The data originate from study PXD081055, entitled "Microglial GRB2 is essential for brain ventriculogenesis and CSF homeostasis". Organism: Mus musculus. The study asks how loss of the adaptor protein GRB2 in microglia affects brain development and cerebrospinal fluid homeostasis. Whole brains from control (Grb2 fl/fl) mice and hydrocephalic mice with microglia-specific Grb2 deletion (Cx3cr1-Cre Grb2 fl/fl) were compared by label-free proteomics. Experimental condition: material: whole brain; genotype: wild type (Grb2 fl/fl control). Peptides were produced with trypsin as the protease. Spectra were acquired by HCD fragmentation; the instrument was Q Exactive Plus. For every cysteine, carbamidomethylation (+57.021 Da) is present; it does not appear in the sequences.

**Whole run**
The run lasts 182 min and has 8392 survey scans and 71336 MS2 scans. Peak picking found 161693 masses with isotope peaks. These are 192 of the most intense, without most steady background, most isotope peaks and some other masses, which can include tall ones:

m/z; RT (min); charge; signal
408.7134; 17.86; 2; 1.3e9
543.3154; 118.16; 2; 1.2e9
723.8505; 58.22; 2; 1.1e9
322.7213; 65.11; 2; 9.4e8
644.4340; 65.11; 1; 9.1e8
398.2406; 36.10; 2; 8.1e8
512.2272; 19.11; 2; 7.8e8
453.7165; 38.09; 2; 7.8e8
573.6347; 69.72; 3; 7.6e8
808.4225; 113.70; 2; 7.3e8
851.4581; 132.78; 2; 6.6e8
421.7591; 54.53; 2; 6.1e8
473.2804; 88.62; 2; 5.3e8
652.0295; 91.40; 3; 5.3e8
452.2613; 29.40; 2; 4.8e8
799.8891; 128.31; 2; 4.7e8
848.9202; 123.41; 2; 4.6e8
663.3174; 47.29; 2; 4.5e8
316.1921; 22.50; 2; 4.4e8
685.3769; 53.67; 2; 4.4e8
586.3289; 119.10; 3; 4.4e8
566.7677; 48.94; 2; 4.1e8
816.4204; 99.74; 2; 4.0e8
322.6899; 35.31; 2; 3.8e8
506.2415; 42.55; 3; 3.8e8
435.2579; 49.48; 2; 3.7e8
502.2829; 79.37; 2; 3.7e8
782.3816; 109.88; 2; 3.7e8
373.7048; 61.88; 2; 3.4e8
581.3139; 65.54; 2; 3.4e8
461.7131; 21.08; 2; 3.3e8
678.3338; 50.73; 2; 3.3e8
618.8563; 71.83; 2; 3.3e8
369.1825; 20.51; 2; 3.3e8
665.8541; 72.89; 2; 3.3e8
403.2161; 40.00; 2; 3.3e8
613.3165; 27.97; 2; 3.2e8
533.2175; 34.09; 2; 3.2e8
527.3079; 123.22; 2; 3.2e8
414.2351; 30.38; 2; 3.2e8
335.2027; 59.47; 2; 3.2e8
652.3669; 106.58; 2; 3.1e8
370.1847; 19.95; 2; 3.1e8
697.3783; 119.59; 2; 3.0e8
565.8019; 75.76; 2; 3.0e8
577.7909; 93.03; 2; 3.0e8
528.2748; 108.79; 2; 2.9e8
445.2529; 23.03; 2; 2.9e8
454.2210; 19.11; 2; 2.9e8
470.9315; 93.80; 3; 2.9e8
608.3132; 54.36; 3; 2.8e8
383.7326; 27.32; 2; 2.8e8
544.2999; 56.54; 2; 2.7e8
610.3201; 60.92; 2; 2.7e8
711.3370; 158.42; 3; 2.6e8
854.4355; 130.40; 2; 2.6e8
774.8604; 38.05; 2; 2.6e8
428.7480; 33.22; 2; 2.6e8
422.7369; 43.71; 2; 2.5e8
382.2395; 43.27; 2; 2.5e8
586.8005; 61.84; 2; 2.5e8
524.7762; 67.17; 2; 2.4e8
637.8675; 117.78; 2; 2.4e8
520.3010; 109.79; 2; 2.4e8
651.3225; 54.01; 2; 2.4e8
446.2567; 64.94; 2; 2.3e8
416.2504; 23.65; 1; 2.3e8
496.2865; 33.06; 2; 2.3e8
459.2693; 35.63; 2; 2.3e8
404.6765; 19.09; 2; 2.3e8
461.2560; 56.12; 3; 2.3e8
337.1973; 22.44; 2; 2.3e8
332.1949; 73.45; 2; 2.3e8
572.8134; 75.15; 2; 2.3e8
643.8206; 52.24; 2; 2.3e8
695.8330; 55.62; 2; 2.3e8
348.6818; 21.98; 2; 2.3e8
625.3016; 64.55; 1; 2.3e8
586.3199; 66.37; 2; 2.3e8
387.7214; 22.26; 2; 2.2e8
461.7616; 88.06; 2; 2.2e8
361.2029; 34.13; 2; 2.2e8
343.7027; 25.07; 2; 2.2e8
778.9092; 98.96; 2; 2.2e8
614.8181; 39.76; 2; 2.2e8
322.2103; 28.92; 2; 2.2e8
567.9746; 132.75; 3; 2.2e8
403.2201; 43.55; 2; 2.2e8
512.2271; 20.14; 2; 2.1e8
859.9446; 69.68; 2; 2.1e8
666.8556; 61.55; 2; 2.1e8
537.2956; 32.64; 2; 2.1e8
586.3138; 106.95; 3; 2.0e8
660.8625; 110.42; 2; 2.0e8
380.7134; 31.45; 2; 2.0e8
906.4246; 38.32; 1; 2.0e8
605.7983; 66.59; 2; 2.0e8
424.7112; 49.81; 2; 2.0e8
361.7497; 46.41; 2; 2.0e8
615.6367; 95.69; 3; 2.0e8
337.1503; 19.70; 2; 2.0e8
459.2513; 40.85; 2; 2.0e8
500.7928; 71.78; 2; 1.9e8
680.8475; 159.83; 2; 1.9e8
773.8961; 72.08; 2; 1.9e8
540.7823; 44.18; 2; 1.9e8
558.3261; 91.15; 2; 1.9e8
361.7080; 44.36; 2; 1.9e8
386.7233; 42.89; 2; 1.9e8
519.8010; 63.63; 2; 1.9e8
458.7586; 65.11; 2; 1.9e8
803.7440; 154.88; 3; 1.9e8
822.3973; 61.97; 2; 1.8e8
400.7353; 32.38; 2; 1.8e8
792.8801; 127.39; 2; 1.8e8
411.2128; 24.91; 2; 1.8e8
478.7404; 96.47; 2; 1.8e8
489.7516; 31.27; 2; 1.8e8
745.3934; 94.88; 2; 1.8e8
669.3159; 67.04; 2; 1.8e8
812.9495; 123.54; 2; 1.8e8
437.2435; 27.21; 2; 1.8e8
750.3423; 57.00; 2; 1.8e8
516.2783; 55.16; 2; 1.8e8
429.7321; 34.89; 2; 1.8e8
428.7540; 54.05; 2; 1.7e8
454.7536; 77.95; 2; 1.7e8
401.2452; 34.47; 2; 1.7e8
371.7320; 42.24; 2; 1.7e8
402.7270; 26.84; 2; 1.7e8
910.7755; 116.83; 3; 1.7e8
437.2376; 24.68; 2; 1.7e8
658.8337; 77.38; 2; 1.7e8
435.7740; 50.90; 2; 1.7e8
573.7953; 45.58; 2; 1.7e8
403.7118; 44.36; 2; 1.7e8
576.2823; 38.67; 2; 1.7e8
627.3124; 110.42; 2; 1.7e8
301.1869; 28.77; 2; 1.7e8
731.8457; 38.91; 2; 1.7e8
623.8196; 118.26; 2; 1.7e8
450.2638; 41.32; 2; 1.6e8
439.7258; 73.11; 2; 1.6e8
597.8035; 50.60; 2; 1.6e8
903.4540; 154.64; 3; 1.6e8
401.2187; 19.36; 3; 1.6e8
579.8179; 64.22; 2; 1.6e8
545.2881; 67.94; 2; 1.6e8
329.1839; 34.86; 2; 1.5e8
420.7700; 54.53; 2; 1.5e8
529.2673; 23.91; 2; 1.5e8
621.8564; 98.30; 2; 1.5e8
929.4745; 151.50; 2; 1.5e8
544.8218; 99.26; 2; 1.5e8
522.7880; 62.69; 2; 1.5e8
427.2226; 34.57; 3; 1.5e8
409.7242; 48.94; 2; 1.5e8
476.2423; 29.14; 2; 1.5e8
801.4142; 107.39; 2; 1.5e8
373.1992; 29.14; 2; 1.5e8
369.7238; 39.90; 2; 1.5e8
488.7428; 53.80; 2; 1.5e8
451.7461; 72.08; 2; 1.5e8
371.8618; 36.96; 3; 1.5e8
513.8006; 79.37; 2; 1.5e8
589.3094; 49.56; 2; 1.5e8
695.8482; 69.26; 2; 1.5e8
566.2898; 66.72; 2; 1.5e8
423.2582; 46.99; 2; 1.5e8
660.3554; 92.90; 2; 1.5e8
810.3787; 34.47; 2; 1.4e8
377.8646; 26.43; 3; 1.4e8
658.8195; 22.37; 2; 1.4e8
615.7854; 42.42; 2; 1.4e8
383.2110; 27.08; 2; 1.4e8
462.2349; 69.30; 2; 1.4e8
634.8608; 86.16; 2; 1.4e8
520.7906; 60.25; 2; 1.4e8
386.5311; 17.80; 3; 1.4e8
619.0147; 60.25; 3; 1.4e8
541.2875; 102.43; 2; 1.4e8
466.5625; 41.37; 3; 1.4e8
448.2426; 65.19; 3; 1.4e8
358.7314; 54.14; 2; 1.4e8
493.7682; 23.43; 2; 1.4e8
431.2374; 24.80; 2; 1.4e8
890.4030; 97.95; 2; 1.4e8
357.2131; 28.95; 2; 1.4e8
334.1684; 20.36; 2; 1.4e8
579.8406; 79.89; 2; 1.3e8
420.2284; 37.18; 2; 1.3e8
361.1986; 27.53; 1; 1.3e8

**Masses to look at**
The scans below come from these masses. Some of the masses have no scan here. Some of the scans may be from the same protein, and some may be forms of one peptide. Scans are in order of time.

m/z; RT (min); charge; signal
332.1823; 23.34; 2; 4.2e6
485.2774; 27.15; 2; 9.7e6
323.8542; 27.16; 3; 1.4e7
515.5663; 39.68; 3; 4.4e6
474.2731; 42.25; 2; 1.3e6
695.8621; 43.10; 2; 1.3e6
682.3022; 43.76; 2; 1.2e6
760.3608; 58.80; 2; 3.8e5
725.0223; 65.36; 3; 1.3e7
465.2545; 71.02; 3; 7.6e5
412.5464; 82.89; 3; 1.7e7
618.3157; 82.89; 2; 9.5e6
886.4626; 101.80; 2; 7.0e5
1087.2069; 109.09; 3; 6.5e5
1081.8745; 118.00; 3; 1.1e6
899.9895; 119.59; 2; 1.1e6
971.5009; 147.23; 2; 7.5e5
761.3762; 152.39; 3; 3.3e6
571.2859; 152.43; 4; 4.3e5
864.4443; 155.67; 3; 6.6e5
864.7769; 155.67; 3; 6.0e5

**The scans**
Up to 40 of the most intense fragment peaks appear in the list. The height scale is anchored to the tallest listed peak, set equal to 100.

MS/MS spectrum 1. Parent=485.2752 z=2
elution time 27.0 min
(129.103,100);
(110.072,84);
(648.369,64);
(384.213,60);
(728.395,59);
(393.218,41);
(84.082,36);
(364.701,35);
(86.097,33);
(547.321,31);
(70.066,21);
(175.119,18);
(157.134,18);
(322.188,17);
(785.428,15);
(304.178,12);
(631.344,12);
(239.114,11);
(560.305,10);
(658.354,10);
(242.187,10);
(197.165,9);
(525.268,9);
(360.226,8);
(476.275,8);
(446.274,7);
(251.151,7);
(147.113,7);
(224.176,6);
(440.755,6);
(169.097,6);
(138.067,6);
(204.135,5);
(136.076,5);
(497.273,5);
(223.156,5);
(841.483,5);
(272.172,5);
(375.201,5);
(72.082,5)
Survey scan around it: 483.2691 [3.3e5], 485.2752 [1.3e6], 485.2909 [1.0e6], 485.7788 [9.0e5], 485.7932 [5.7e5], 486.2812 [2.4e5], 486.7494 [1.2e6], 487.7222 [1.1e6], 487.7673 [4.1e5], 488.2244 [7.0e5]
Top candidate: ALHTTASLR, probability 99%
Source protein: OX-2 membrane glycoprotein (Cd200, O54901)
Interpreted peaks: y1 (175.119); y4 (446.274); y5 (547.321); y6 (648.369); y7 (785.428); y7++ (393.218); b3 (322.188); y6-NH3 (631.344); y7-H2O++ (384.213); y8-H2O++ (440.755); b3-H2O (304.178); a2 (157.134); prec-H2O++ (476.275); internal-LH-CO (223.156); internal-HT (239.114); internal-LH (251.151); Imm-L/I (86.097); Imm-H (110.072)
Likely also present: KLPAAEGVGK (2+, m/z 485.29): y1 (147.113); y2 (204.135); b2 (242.187); y4 (360.226); y6 (560.305); y8 (728.395); y9 (841.483)

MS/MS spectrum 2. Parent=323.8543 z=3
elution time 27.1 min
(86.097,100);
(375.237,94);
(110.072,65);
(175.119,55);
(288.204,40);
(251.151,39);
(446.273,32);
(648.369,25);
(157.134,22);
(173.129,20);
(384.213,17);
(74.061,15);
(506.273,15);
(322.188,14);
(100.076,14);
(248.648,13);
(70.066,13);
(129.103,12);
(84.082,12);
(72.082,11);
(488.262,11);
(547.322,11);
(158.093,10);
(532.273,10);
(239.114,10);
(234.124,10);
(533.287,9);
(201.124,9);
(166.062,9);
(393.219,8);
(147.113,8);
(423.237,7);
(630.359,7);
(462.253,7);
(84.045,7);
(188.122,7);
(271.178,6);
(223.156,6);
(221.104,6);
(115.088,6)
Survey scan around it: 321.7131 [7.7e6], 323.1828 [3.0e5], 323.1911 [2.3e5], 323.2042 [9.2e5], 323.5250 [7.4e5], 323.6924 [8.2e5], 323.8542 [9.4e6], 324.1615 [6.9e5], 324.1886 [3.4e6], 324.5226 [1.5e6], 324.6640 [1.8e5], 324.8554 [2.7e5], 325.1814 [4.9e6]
Same neutral mass as scan 1, at another charge and at about the same time. The peaks in common include scan 1's b3, y1, y4, y5, y6 and y7++.
Top candidate: ALHTTASLR, probability 99%
Source protein: OX-2 membrane glycoprotein (Cd200, O54901)
Interpreted peaks: y1 (175.119); y2 (288.204); y3 (375.237); y3++ (188.122); y4 (446.273); y5 (547.322); y6 (648.369); y7++ (393.219); b3 (322.188); b4 (423.237); y1-NH3 (158.093); y2-NH3 (271.178); y6-H2O (630.359); y7-H2O++ (384.213); b5-H2O (506.273); a2 (157.134); internal-SL-CO (173.129); internal-SL (201.124); internal-HT-H2O (221.104); internal-LH-CO (223.156); internal-HT (239.114); internal-LH (251.151); Imm-T (74.061); Imm-L/I (86.097); Imm-H (110.072)

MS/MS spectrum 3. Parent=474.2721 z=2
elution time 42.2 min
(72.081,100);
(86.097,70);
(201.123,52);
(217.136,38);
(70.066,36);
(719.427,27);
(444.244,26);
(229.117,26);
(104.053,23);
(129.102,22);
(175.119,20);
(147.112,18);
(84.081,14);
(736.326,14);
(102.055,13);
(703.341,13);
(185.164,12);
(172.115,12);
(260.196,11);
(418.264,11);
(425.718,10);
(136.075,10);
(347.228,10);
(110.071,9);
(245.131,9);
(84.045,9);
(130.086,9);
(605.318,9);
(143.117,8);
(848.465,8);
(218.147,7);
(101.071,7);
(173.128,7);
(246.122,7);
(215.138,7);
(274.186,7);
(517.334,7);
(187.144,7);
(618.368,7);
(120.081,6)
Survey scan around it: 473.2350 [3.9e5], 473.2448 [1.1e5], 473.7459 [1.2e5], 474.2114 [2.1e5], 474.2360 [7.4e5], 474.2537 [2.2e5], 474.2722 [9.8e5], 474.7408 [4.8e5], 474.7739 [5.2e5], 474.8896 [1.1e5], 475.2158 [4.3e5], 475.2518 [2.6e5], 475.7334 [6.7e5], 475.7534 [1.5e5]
Top candidate: VETTVASLK, probability 99%
Source protein: Tumor protein D53 (Tpd52l1, O54818)
Interpreted peaks: y1 (147.112); y2 (260.196); y3 (347.228); y4 (418.264); y5 (517.334); y7 (719.427); y8 (848.465); b2 (229.117); y1-H2O (129.102); y1-NH3 (130.086); a2 (201.123); Imm-V (72.081); Imm-E-H2O (84.045); Imm-K-NH3 (84.081); Imm-L/I (86.097); Imm-E (102.055)

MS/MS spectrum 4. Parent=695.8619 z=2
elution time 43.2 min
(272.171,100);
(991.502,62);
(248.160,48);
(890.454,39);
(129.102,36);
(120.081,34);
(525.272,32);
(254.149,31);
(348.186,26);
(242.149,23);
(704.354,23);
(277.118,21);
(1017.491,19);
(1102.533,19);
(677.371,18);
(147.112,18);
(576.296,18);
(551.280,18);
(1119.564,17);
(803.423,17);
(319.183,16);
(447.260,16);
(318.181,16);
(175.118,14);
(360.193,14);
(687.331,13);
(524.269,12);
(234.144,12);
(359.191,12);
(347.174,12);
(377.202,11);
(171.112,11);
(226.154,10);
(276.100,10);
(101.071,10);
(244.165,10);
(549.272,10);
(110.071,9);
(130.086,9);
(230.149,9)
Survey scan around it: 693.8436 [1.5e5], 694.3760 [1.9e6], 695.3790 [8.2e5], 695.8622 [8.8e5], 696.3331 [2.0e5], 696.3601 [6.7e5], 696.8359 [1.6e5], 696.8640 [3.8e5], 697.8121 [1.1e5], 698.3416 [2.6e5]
Top candidate: KSDIGSRPRCSK, probability 60%; TLGSTRRGNESGR, probability 10%
Source protein: Ubiquitin carboxyl-terminal hydrolase 53 (Usp53, P15975), if the peptide is right
Interpreted peaks for the leading candidate: y1 (147.112); y2 (234.144); y6 (803.423); y7 (890.454); y1-H2O (129.102); y1-NH3 (130.086)

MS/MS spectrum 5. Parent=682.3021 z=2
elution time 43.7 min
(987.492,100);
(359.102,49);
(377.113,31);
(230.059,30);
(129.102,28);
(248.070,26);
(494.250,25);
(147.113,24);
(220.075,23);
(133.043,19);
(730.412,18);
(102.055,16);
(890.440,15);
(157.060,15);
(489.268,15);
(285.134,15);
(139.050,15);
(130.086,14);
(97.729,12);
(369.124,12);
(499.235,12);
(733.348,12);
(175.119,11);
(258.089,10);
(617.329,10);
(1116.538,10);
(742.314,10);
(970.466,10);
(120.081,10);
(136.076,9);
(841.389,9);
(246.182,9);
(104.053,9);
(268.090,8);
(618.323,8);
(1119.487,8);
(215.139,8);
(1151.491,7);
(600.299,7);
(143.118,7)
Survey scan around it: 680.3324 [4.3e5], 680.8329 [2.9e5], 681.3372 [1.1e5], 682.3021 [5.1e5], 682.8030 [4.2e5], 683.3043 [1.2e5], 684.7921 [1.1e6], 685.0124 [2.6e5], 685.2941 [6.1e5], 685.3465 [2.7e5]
Top candidate: CSEPCLQNEVK, probability 99%
Source protein: Metabotropic glutamate receptor 2 (Grm2, Q14BI2)
Interpreted peaks: y1 (147.113); y2 (246.182); y4 (489.268); y5 (617.329); y6 (730.412); y7 (890.440); y8 (987.492); y8++ (494.250); y9 (1116.538); b2 (248.070); b3 (377.113); y1-H2O (129.102); y1-NH3 (130.086); y5-NH3 (600.299); y8-NH3 (970.466); b2-H2O (230.059); b3-H2O (359.102); a1 (133.043); a2 (220.075); internal-PC (258.089); internal-PCLQ (499.235); internal-PCLQNE (742.314); Imm-E (102.055)

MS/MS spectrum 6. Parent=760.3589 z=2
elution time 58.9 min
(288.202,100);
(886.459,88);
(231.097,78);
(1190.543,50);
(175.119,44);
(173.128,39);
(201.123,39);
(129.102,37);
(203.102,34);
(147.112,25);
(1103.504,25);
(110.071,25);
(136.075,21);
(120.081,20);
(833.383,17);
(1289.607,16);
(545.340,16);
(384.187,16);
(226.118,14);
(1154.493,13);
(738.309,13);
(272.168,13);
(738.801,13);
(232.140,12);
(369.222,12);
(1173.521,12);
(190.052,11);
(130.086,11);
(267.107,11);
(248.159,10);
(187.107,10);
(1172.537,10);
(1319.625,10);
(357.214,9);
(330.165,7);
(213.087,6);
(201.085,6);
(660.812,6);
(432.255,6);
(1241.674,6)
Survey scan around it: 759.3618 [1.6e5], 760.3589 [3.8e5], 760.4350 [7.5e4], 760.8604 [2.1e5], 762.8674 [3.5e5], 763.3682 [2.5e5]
Top candidate: TEVSGCPEDLTVGR, probability 99%
Source protein: Nucleolar protein 4-like (Nol4l, Q6DIB4)
Interpreted peaks: y1 (175.119); y2 (232.140); y4 (432.255); y5 (545.340); y8 (886.459); y10 (1103.504); y11 (1190.543); y12 (1289.607); b2 (231.097); b3 (330.165); y11-H2O (1172.537); y11-NH3 (1173.521); b2-H2O (213.087); a2 (203.102); internal-TV-CO (173.128); internal-VS (187.107); internal-TV (201.123)

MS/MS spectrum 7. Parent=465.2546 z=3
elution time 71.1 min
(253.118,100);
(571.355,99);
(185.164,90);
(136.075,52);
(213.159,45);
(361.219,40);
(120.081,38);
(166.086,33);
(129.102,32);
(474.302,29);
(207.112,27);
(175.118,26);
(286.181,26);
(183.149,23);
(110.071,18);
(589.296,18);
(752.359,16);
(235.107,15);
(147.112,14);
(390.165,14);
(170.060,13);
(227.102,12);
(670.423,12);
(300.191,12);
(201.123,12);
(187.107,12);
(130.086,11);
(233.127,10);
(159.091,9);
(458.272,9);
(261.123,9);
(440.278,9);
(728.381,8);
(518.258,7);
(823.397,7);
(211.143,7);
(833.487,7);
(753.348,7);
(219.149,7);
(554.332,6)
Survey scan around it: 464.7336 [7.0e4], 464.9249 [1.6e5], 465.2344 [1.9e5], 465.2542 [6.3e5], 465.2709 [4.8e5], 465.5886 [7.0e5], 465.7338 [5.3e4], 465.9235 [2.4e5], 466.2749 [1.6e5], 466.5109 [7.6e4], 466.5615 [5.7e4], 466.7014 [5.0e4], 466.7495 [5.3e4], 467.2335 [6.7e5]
Top candidate: SFKPEYAPISVR, probability 99%
Source protein: EPM2A-interacting protein 1 (Epm2aip1, Q8VEH5)
Interpreted peaks: y1 (175.118); y3 (361.219); y4 (474.302); y5 (571.355); y5++ (286.181); b2 (235.107); b5 (589.296); b6 (752.359); b7 (823.397); y5-NH3 (554.332); a2 (207.112); internal-PI-CO (183.149); internal-SV (187.107); internal-IS (201.123); internal-PI (211.143); internal-PE (227.102); internal-ISV (300.191); internal-PEY (390.165); internal-KPEY (518.258); Imm-F (120.081); Imm-Y (136.075)

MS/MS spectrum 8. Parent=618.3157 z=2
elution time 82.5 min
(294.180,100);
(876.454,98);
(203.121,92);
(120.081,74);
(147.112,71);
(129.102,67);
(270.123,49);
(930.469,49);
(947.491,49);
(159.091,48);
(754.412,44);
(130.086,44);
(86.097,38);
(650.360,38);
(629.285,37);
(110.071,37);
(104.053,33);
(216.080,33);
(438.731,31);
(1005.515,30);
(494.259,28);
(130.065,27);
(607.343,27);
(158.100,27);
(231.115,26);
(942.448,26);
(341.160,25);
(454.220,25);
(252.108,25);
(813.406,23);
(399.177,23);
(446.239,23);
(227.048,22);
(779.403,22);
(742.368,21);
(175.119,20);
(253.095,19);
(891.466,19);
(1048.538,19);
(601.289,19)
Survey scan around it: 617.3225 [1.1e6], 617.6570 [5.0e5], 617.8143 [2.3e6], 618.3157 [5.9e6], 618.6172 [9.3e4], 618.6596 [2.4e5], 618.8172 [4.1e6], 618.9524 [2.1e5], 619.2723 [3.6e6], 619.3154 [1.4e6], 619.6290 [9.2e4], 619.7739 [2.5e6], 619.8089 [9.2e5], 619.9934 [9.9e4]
Top candidate: MVNHFIAEFK, probability 99%
Source protein: Heat shock cognate 71 kDa protein (Hspa8, P63017)
Interpreted peaks: y1 (147.112); y2 (294.180); y4 (494.259); y5 (607.343); y6 (754.412); y7 (891.466); y7++ (446.239); y8 (1005.515); b2 (231.115); b5 (629.285); b6 (742.368); b7 (813.406); b8 (942.448); y1-H2O (129.102); y1-NH3 (130.086); a2 (203.121); a5 (601.289); internal-NH (252.108); internal-NHF (399.177); Imm-L/I (86.097); Imm-M (104.053); Imm-H (110.071); Imm-F (120.081)

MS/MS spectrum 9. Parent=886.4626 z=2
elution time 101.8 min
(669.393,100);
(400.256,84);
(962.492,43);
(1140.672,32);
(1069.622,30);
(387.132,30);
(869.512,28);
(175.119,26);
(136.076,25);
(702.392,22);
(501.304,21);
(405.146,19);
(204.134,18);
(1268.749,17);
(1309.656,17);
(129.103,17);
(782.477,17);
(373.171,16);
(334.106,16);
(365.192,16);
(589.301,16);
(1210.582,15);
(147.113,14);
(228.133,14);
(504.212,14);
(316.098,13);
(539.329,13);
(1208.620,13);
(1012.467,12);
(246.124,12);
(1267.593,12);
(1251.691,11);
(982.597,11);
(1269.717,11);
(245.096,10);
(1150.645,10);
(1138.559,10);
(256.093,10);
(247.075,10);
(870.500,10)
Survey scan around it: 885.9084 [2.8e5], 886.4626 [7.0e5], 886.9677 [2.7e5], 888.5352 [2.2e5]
Top candidate: MDSAVQASLSLPATPVGK, probability 99%
Source protein: Nuclear distribution protein nudE-like 1 (Ndel1, Q9ERR1)
Interpreted peaks: y1 (147.113); y2 (204.134); y4 (400.256); y5 (501.304); y7 (669.393); y8 (782.477); y9 (869.512); y10 (982.597); y11 (1069.622); y12 (1140.672); b2 (247.075); b3 (334.106); b4 (405.146); b5 (504.212); y1-H2O (129.103); y13-NH3 (1251.691); b3-H2O (316.098); b4-H2O (387.132); internal-VQ (228.133); internal-DSAV (373.171)

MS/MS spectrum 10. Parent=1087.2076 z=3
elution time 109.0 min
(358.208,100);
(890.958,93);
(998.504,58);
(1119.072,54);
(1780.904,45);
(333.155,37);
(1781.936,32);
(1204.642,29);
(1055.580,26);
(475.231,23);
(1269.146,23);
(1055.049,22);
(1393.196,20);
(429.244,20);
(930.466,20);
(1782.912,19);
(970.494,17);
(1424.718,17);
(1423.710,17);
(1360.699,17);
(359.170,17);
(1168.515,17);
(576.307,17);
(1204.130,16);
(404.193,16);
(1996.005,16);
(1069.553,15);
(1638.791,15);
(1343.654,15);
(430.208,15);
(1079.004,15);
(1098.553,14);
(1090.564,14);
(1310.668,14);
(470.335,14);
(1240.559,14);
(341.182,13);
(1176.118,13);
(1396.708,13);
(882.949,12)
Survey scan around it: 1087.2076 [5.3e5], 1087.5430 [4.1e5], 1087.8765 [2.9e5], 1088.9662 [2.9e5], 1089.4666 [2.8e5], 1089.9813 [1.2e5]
Top candidate: FGQAATM(ox)EGIGAIGGTPPAFNRPAPGAEFAPNK as its M+1 isotope, probability 90%
Interpreted peaks: y3 (358.208); y4 (429.244); y5 (576.307); y9 (930.466); y11 (1098.553); y17 (1780.904); y17++ (890.958); y20 (1996.005); y20++ (998.504); y21++ (1055.049); y22++ (1090.564); y23++ (1119.072); y25++ (1204.130); b3 (333.155); b4 (404.193); b5 (475.231); y3-NH3 (341.182); internal-PAFN (430.208)

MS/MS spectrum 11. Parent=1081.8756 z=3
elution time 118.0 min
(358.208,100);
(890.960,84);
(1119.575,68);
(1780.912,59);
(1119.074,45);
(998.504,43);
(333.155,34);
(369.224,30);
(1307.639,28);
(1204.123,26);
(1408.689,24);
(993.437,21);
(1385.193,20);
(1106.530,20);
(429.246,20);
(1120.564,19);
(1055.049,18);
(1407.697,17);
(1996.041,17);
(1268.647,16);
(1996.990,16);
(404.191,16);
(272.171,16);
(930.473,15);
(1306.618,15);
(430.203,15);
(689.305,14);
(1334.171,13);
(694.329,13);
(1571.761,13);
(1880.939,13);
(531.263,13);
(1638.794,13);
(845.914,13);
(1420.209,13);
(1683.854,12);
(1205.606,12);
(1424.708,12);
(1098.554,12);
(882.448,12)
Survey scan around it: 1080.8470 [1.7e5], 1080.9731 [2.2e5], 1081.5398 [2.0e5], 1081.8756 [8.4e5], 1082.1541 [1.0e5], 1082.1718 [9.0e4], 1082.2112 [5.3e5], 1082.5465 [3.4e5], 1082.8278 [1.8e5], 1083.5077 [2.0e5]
Top candidate: FGQAATMEGIGAIGGTPPAFNRPAPGAEFAPNK as its M+1 isotope, probability 90%
Interpreted peaks: y3 (358.208); y4 (429.246); y9 (930.473); y11 (1098.554); y16 (1683.854); y17 (1780.912); y17++ (890.960); y20++ (998.504); y21++ (1055.049); y23++ (1119.074); y25++ (1204.123); y26++ (1268.647); y29++ (1420.209); b3 (333.155); b4 (404.191); b25++ (1205.606); b29++ (1407.697); y17-NH3++ (882.448); b7-H2O (689.305); b18-H2O (1638.794); y23++ isotope (1119.575)

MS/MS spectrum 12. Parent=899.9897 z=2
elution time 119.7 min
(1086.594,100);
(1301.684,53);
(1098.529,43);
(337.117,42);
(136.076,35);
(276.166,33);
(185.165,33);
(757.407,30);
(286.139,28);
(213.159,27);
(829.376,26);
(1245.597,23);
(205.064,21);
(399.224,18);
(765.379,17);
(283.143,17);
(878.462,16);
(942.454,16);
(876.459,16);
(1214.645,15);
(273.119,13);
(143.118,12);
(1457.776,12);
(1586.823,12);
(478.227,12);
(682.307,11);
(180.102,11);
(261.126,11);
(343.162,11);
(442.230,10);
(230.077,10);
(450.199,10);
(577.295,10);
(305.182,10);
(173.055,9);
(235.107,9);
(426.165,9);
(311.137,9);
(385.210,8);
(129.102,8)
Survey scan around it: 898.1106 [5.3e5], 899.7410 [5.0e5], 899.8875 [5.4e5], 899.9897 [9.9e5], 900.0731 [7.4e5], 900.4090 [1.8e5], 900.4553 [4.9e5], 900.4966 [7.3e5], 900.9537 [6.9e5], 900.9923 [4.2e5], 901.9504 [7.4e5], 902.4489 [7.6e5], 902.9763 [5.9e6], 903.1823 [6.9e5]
Top candidate: IVEGVSQPIWLVSDTR, probability 99%
Source protein: Phosphomevalonate kinase (Pmvk, Q9D1G2)
Interpreted peaks: y2 (276.166); y4 (478.227); y5 (577.295); y7 (876.459); y9 (1086.594); y10 (1214.645); y11 (1301.684); y13 (1457.776); y14 (1586.823); b2 (213.159); b4 (399.224); a2 (185.165); internal-VEGV (385.210)
Likely also present: AVDFQEAQSYADDNSLLFM(ox)ETSAK (3+, m/z 899.41): b3 (286.139); y3 (305.182); y6 (682.307); y7 (829.376); y8 (942.454)

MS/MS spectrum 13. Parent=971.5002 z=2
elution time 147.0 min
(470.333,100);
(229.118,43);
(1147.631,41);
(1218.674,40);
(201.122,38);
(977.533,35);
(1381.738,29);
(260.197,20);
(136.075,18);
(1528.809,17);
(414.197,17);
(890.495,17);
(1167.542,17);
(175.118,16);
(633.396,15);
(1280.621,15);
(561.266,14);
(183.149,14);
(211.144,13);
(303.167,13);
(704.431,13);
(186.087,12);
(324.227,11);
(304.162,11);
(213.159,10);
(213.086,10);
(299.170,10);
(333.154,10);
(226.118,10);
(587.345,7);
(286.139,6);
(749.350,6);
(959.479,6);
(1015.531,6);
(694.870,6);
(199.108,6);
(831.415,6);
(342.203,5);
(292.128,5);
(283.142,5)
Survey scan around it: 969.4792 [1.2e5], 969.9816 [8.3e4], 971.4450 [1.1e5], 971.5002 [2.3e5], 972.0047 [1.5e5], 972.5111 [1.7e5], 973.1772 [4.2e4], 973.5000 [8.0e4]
Top candidate: DLGQFYAGLSGEAYPIIK, probability 99%
Source protein: EPM2A-interacting protein 1 (Epm2aip1, Q8VEH5)
Interpreted peaks: y2 (260.197); y4 (470.333); y5 (633.396); y6 (704.431); y8 (890.495); y9 (977.533); y11 (1147.631); y12 (1218.674); y13 (1381.738); y14 (1528.809); b2 (229.118); b3 (286.139); b4 (414.197); b5 (561.266); a2 (201.122); internal-PI-CO (183.149); internal-GQ (186.087); internal-PI (211.144); internal-YAG (292.128); internal-LGQ (299.170); internal-PII (324.227); internal-GQF (333.154); Imm-Y (136.075)

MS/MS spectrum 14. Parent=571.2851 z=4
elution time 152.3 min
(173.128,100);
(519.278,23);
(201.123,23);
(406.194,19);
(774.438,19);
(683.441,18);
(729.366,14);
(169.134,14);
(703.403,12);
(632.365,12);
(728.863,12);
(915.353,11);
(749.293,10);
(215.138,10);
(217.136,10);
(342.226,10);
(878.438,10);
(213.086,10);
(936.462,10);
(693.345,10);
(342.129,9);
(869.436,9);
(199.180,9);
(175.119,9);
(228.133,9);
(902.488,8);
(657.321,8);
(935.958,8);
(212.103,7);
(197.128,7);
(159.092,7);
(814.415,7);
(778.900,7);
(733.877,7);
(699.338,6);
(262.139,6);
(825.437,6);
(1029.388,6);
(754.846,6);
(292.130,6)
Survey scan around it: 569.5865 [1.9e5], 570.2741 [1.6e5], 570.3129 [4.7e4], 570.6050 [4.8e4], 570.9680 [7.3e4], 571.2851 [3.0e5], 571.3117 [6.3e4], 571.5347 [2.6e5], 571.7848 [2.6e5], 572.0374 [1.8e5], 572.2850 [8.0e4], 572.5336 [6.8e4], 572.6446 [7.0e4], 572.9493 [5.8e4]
Top candidate: SINPDEAVAYGAAVQAAILSGDK, carrying a sodium ion in place of a proton (+21.982 Da) at an undetermined site, probability 90%
Source protein: Heat shock cognate 71 kDa protein (Hspa8, P63017)
Interpreted peaks: y2 (262.139); y4 (406.194); y5 (519.278); y6 (632.365); y7 (703.403); y8 (774.438); y9 (902.488); y18++ (878.438); y19++ (935.958); b2 (201.123); b7 (749.293); y18-H2O++ (869.436); a2 (173.128); internal-NP (212.103); internal-PD (213.086); internal-IN (228.133); internal-AYG (292.130); y19++ isotope (936.462)

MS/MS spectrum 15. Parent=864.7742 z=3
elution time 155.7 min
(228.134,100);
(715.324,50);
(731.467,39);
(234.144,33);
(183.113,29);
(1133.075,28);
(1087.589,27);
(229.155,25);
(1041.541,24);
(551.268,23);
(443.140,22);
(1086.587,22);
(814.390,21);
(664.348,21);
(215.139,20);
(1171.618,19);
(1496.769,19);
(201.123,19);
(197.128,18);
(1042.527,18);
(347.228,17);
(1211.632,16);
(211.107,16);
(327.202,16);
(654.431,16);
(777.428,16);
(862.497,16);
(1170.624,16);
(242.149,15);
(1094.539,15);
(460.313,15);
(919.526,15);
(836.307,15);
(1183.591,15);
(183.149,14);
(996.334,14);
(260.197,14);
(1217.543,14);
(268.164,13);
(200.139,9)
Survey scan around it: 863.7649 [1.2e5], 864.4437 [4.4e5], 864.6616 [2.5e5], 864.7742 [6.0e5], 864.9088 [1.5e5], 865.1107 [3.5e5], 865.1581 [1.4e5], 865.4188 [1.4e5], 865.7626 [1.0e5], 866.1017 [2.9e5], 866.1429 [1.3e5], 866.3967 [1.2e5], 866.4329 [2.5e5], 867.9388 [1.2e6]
Top candidate: LNVSSDTIQHGVEGLTYLLTESSK as its M+1 isotope, probability 60%; LNVSSDTIQ(deam)HGVEGLTYLLTESSK, probability 15%
Source protein: COMM domain-containing protein 2 (Commd2, Q8BXC6), if the peptide is right
Interpreted peaks for the leading candidate: y2 (234.144); y5 (551.268); y6 (664.348); y7 (777.428); y9 (1041.541); y11 (1211.632); y14 (1496.769); y21++ (1133.075); b2 (228.134); b3 (327.202); b2-NH3 (211.107); a2 (200.139)

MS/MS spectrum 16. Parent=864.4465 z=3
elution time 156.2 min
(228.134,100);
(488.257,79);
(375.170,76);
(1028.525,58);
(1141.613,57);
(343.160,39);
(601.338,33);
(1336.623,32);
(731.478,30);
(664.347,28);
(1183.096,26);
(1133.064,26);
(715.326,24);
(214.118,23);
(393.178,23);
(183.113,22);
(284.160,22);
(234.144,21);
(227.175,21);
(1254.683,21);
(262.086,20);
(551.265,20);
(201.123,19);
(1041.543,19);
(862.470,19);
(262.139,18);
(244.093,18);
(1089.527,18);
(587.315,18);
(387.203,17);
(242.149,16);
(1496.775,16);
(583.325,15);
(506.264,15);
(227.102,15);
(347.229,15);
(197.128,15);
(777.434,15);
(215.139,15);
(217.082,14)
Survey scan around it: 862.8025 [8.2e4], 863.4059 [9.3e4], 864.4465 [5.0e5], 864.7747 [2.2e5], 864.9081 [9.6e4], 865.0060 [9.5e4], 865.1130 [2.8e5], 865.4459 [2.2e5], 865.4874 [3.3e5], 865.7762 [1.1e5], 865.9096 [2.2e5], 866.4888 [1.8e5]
Top candidate: LNVSSDTIQHGVEGLTYLLTESSK, probability 90%
Source protein: COMM domain-containing protein 2 (Commd2, Q8BXC6)
Interpreted peaks: y2 (234.144); y5 (551.265); y6 (664.347); y7 (777.434); y9 (1041.543); y14 (1496.775); y21++ (1133.064); b2 (228.134); internal-GVEG (343.160)

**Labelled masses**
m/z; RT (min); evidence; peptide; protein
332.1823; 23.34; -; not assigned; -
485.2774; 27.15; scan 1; ALHTTASLR; Cd200
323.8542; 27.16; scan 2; ALHTTASLR; Cd200
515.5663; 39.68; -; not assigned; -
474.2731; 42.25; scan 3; VETTVASLK; Tpd52l1
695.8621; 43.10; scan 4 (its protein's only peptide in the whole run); KSDIGSRPRCSK (uncertain); Usp53, if the peptide is right (rests on one peptide)
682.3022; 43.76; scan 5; CSEPCLQNEVK; Grm2
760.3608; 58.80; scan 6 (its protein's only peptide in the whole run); TEVSGCPEDLTVGR; Nol4l (rests on one peptide)
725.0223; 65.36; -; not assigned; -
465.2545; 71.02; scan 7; SFKPEYAPISVR; Epm2aip1
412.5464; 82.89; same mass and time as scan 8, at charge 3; MVNHFIAEFK; Hspa8
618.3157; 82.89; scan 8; MVNHFIAEFK; Hspa8
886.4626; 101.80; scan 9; MDSAVQASLSLPATPVGK; Ndel1
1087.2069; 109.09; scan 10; FGQAATM(ox)EGIGAIGGTPPAFNRPAPGAEFAPNK as its M+1 isotope; -
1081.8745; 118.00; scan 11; FGQAATMEGIGAIGGTPPAFNRPAPGAEFAPNK as its M+1 isotope; -
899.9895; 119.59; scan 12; IVEGVSQPIWLVSDTR; Pmvk
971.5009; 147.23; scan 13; DLGQFYAGLSGEAYPIIK; Epm2aip1
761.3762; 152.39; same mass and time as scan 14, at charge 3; SINPDEAVAYGAAVQAAILSGDK plus a sodium ion in place of a proton (+21.982 Da), site not determined; Hspa8
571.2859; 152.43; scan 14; SINPDEAVAYGAAVQAAILSGDK with a sodium ion in place of a proton (+21.982 Da); the site is not settled; Hspa8
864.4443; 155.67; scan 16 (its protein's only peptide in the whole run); LNVSSDTIQHGVEGLTYLLTESSK; Commd2 (rests on one peptide)
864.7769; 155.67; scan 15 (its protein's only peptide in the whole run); LNVSSDTIQHGVEGLTYLLTESSK as its M+1 isotope (uncertain); Commd2, if the peptide is right (rests on one peptide)

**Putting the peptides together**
- Scans 7 and 13: 2 peptides of EPM2A-interacting protein 1 (Epm2aip1, Q8VEH5). These scans cover residues 494-505 and 525-542 of its 606 residues.
- Scans 8 and 14: 2 peptides of Heat shock cognate 71 kDa protein (Hspa8, P63017). These scans cover residues 237-246 and 362-384 of its 646 residues.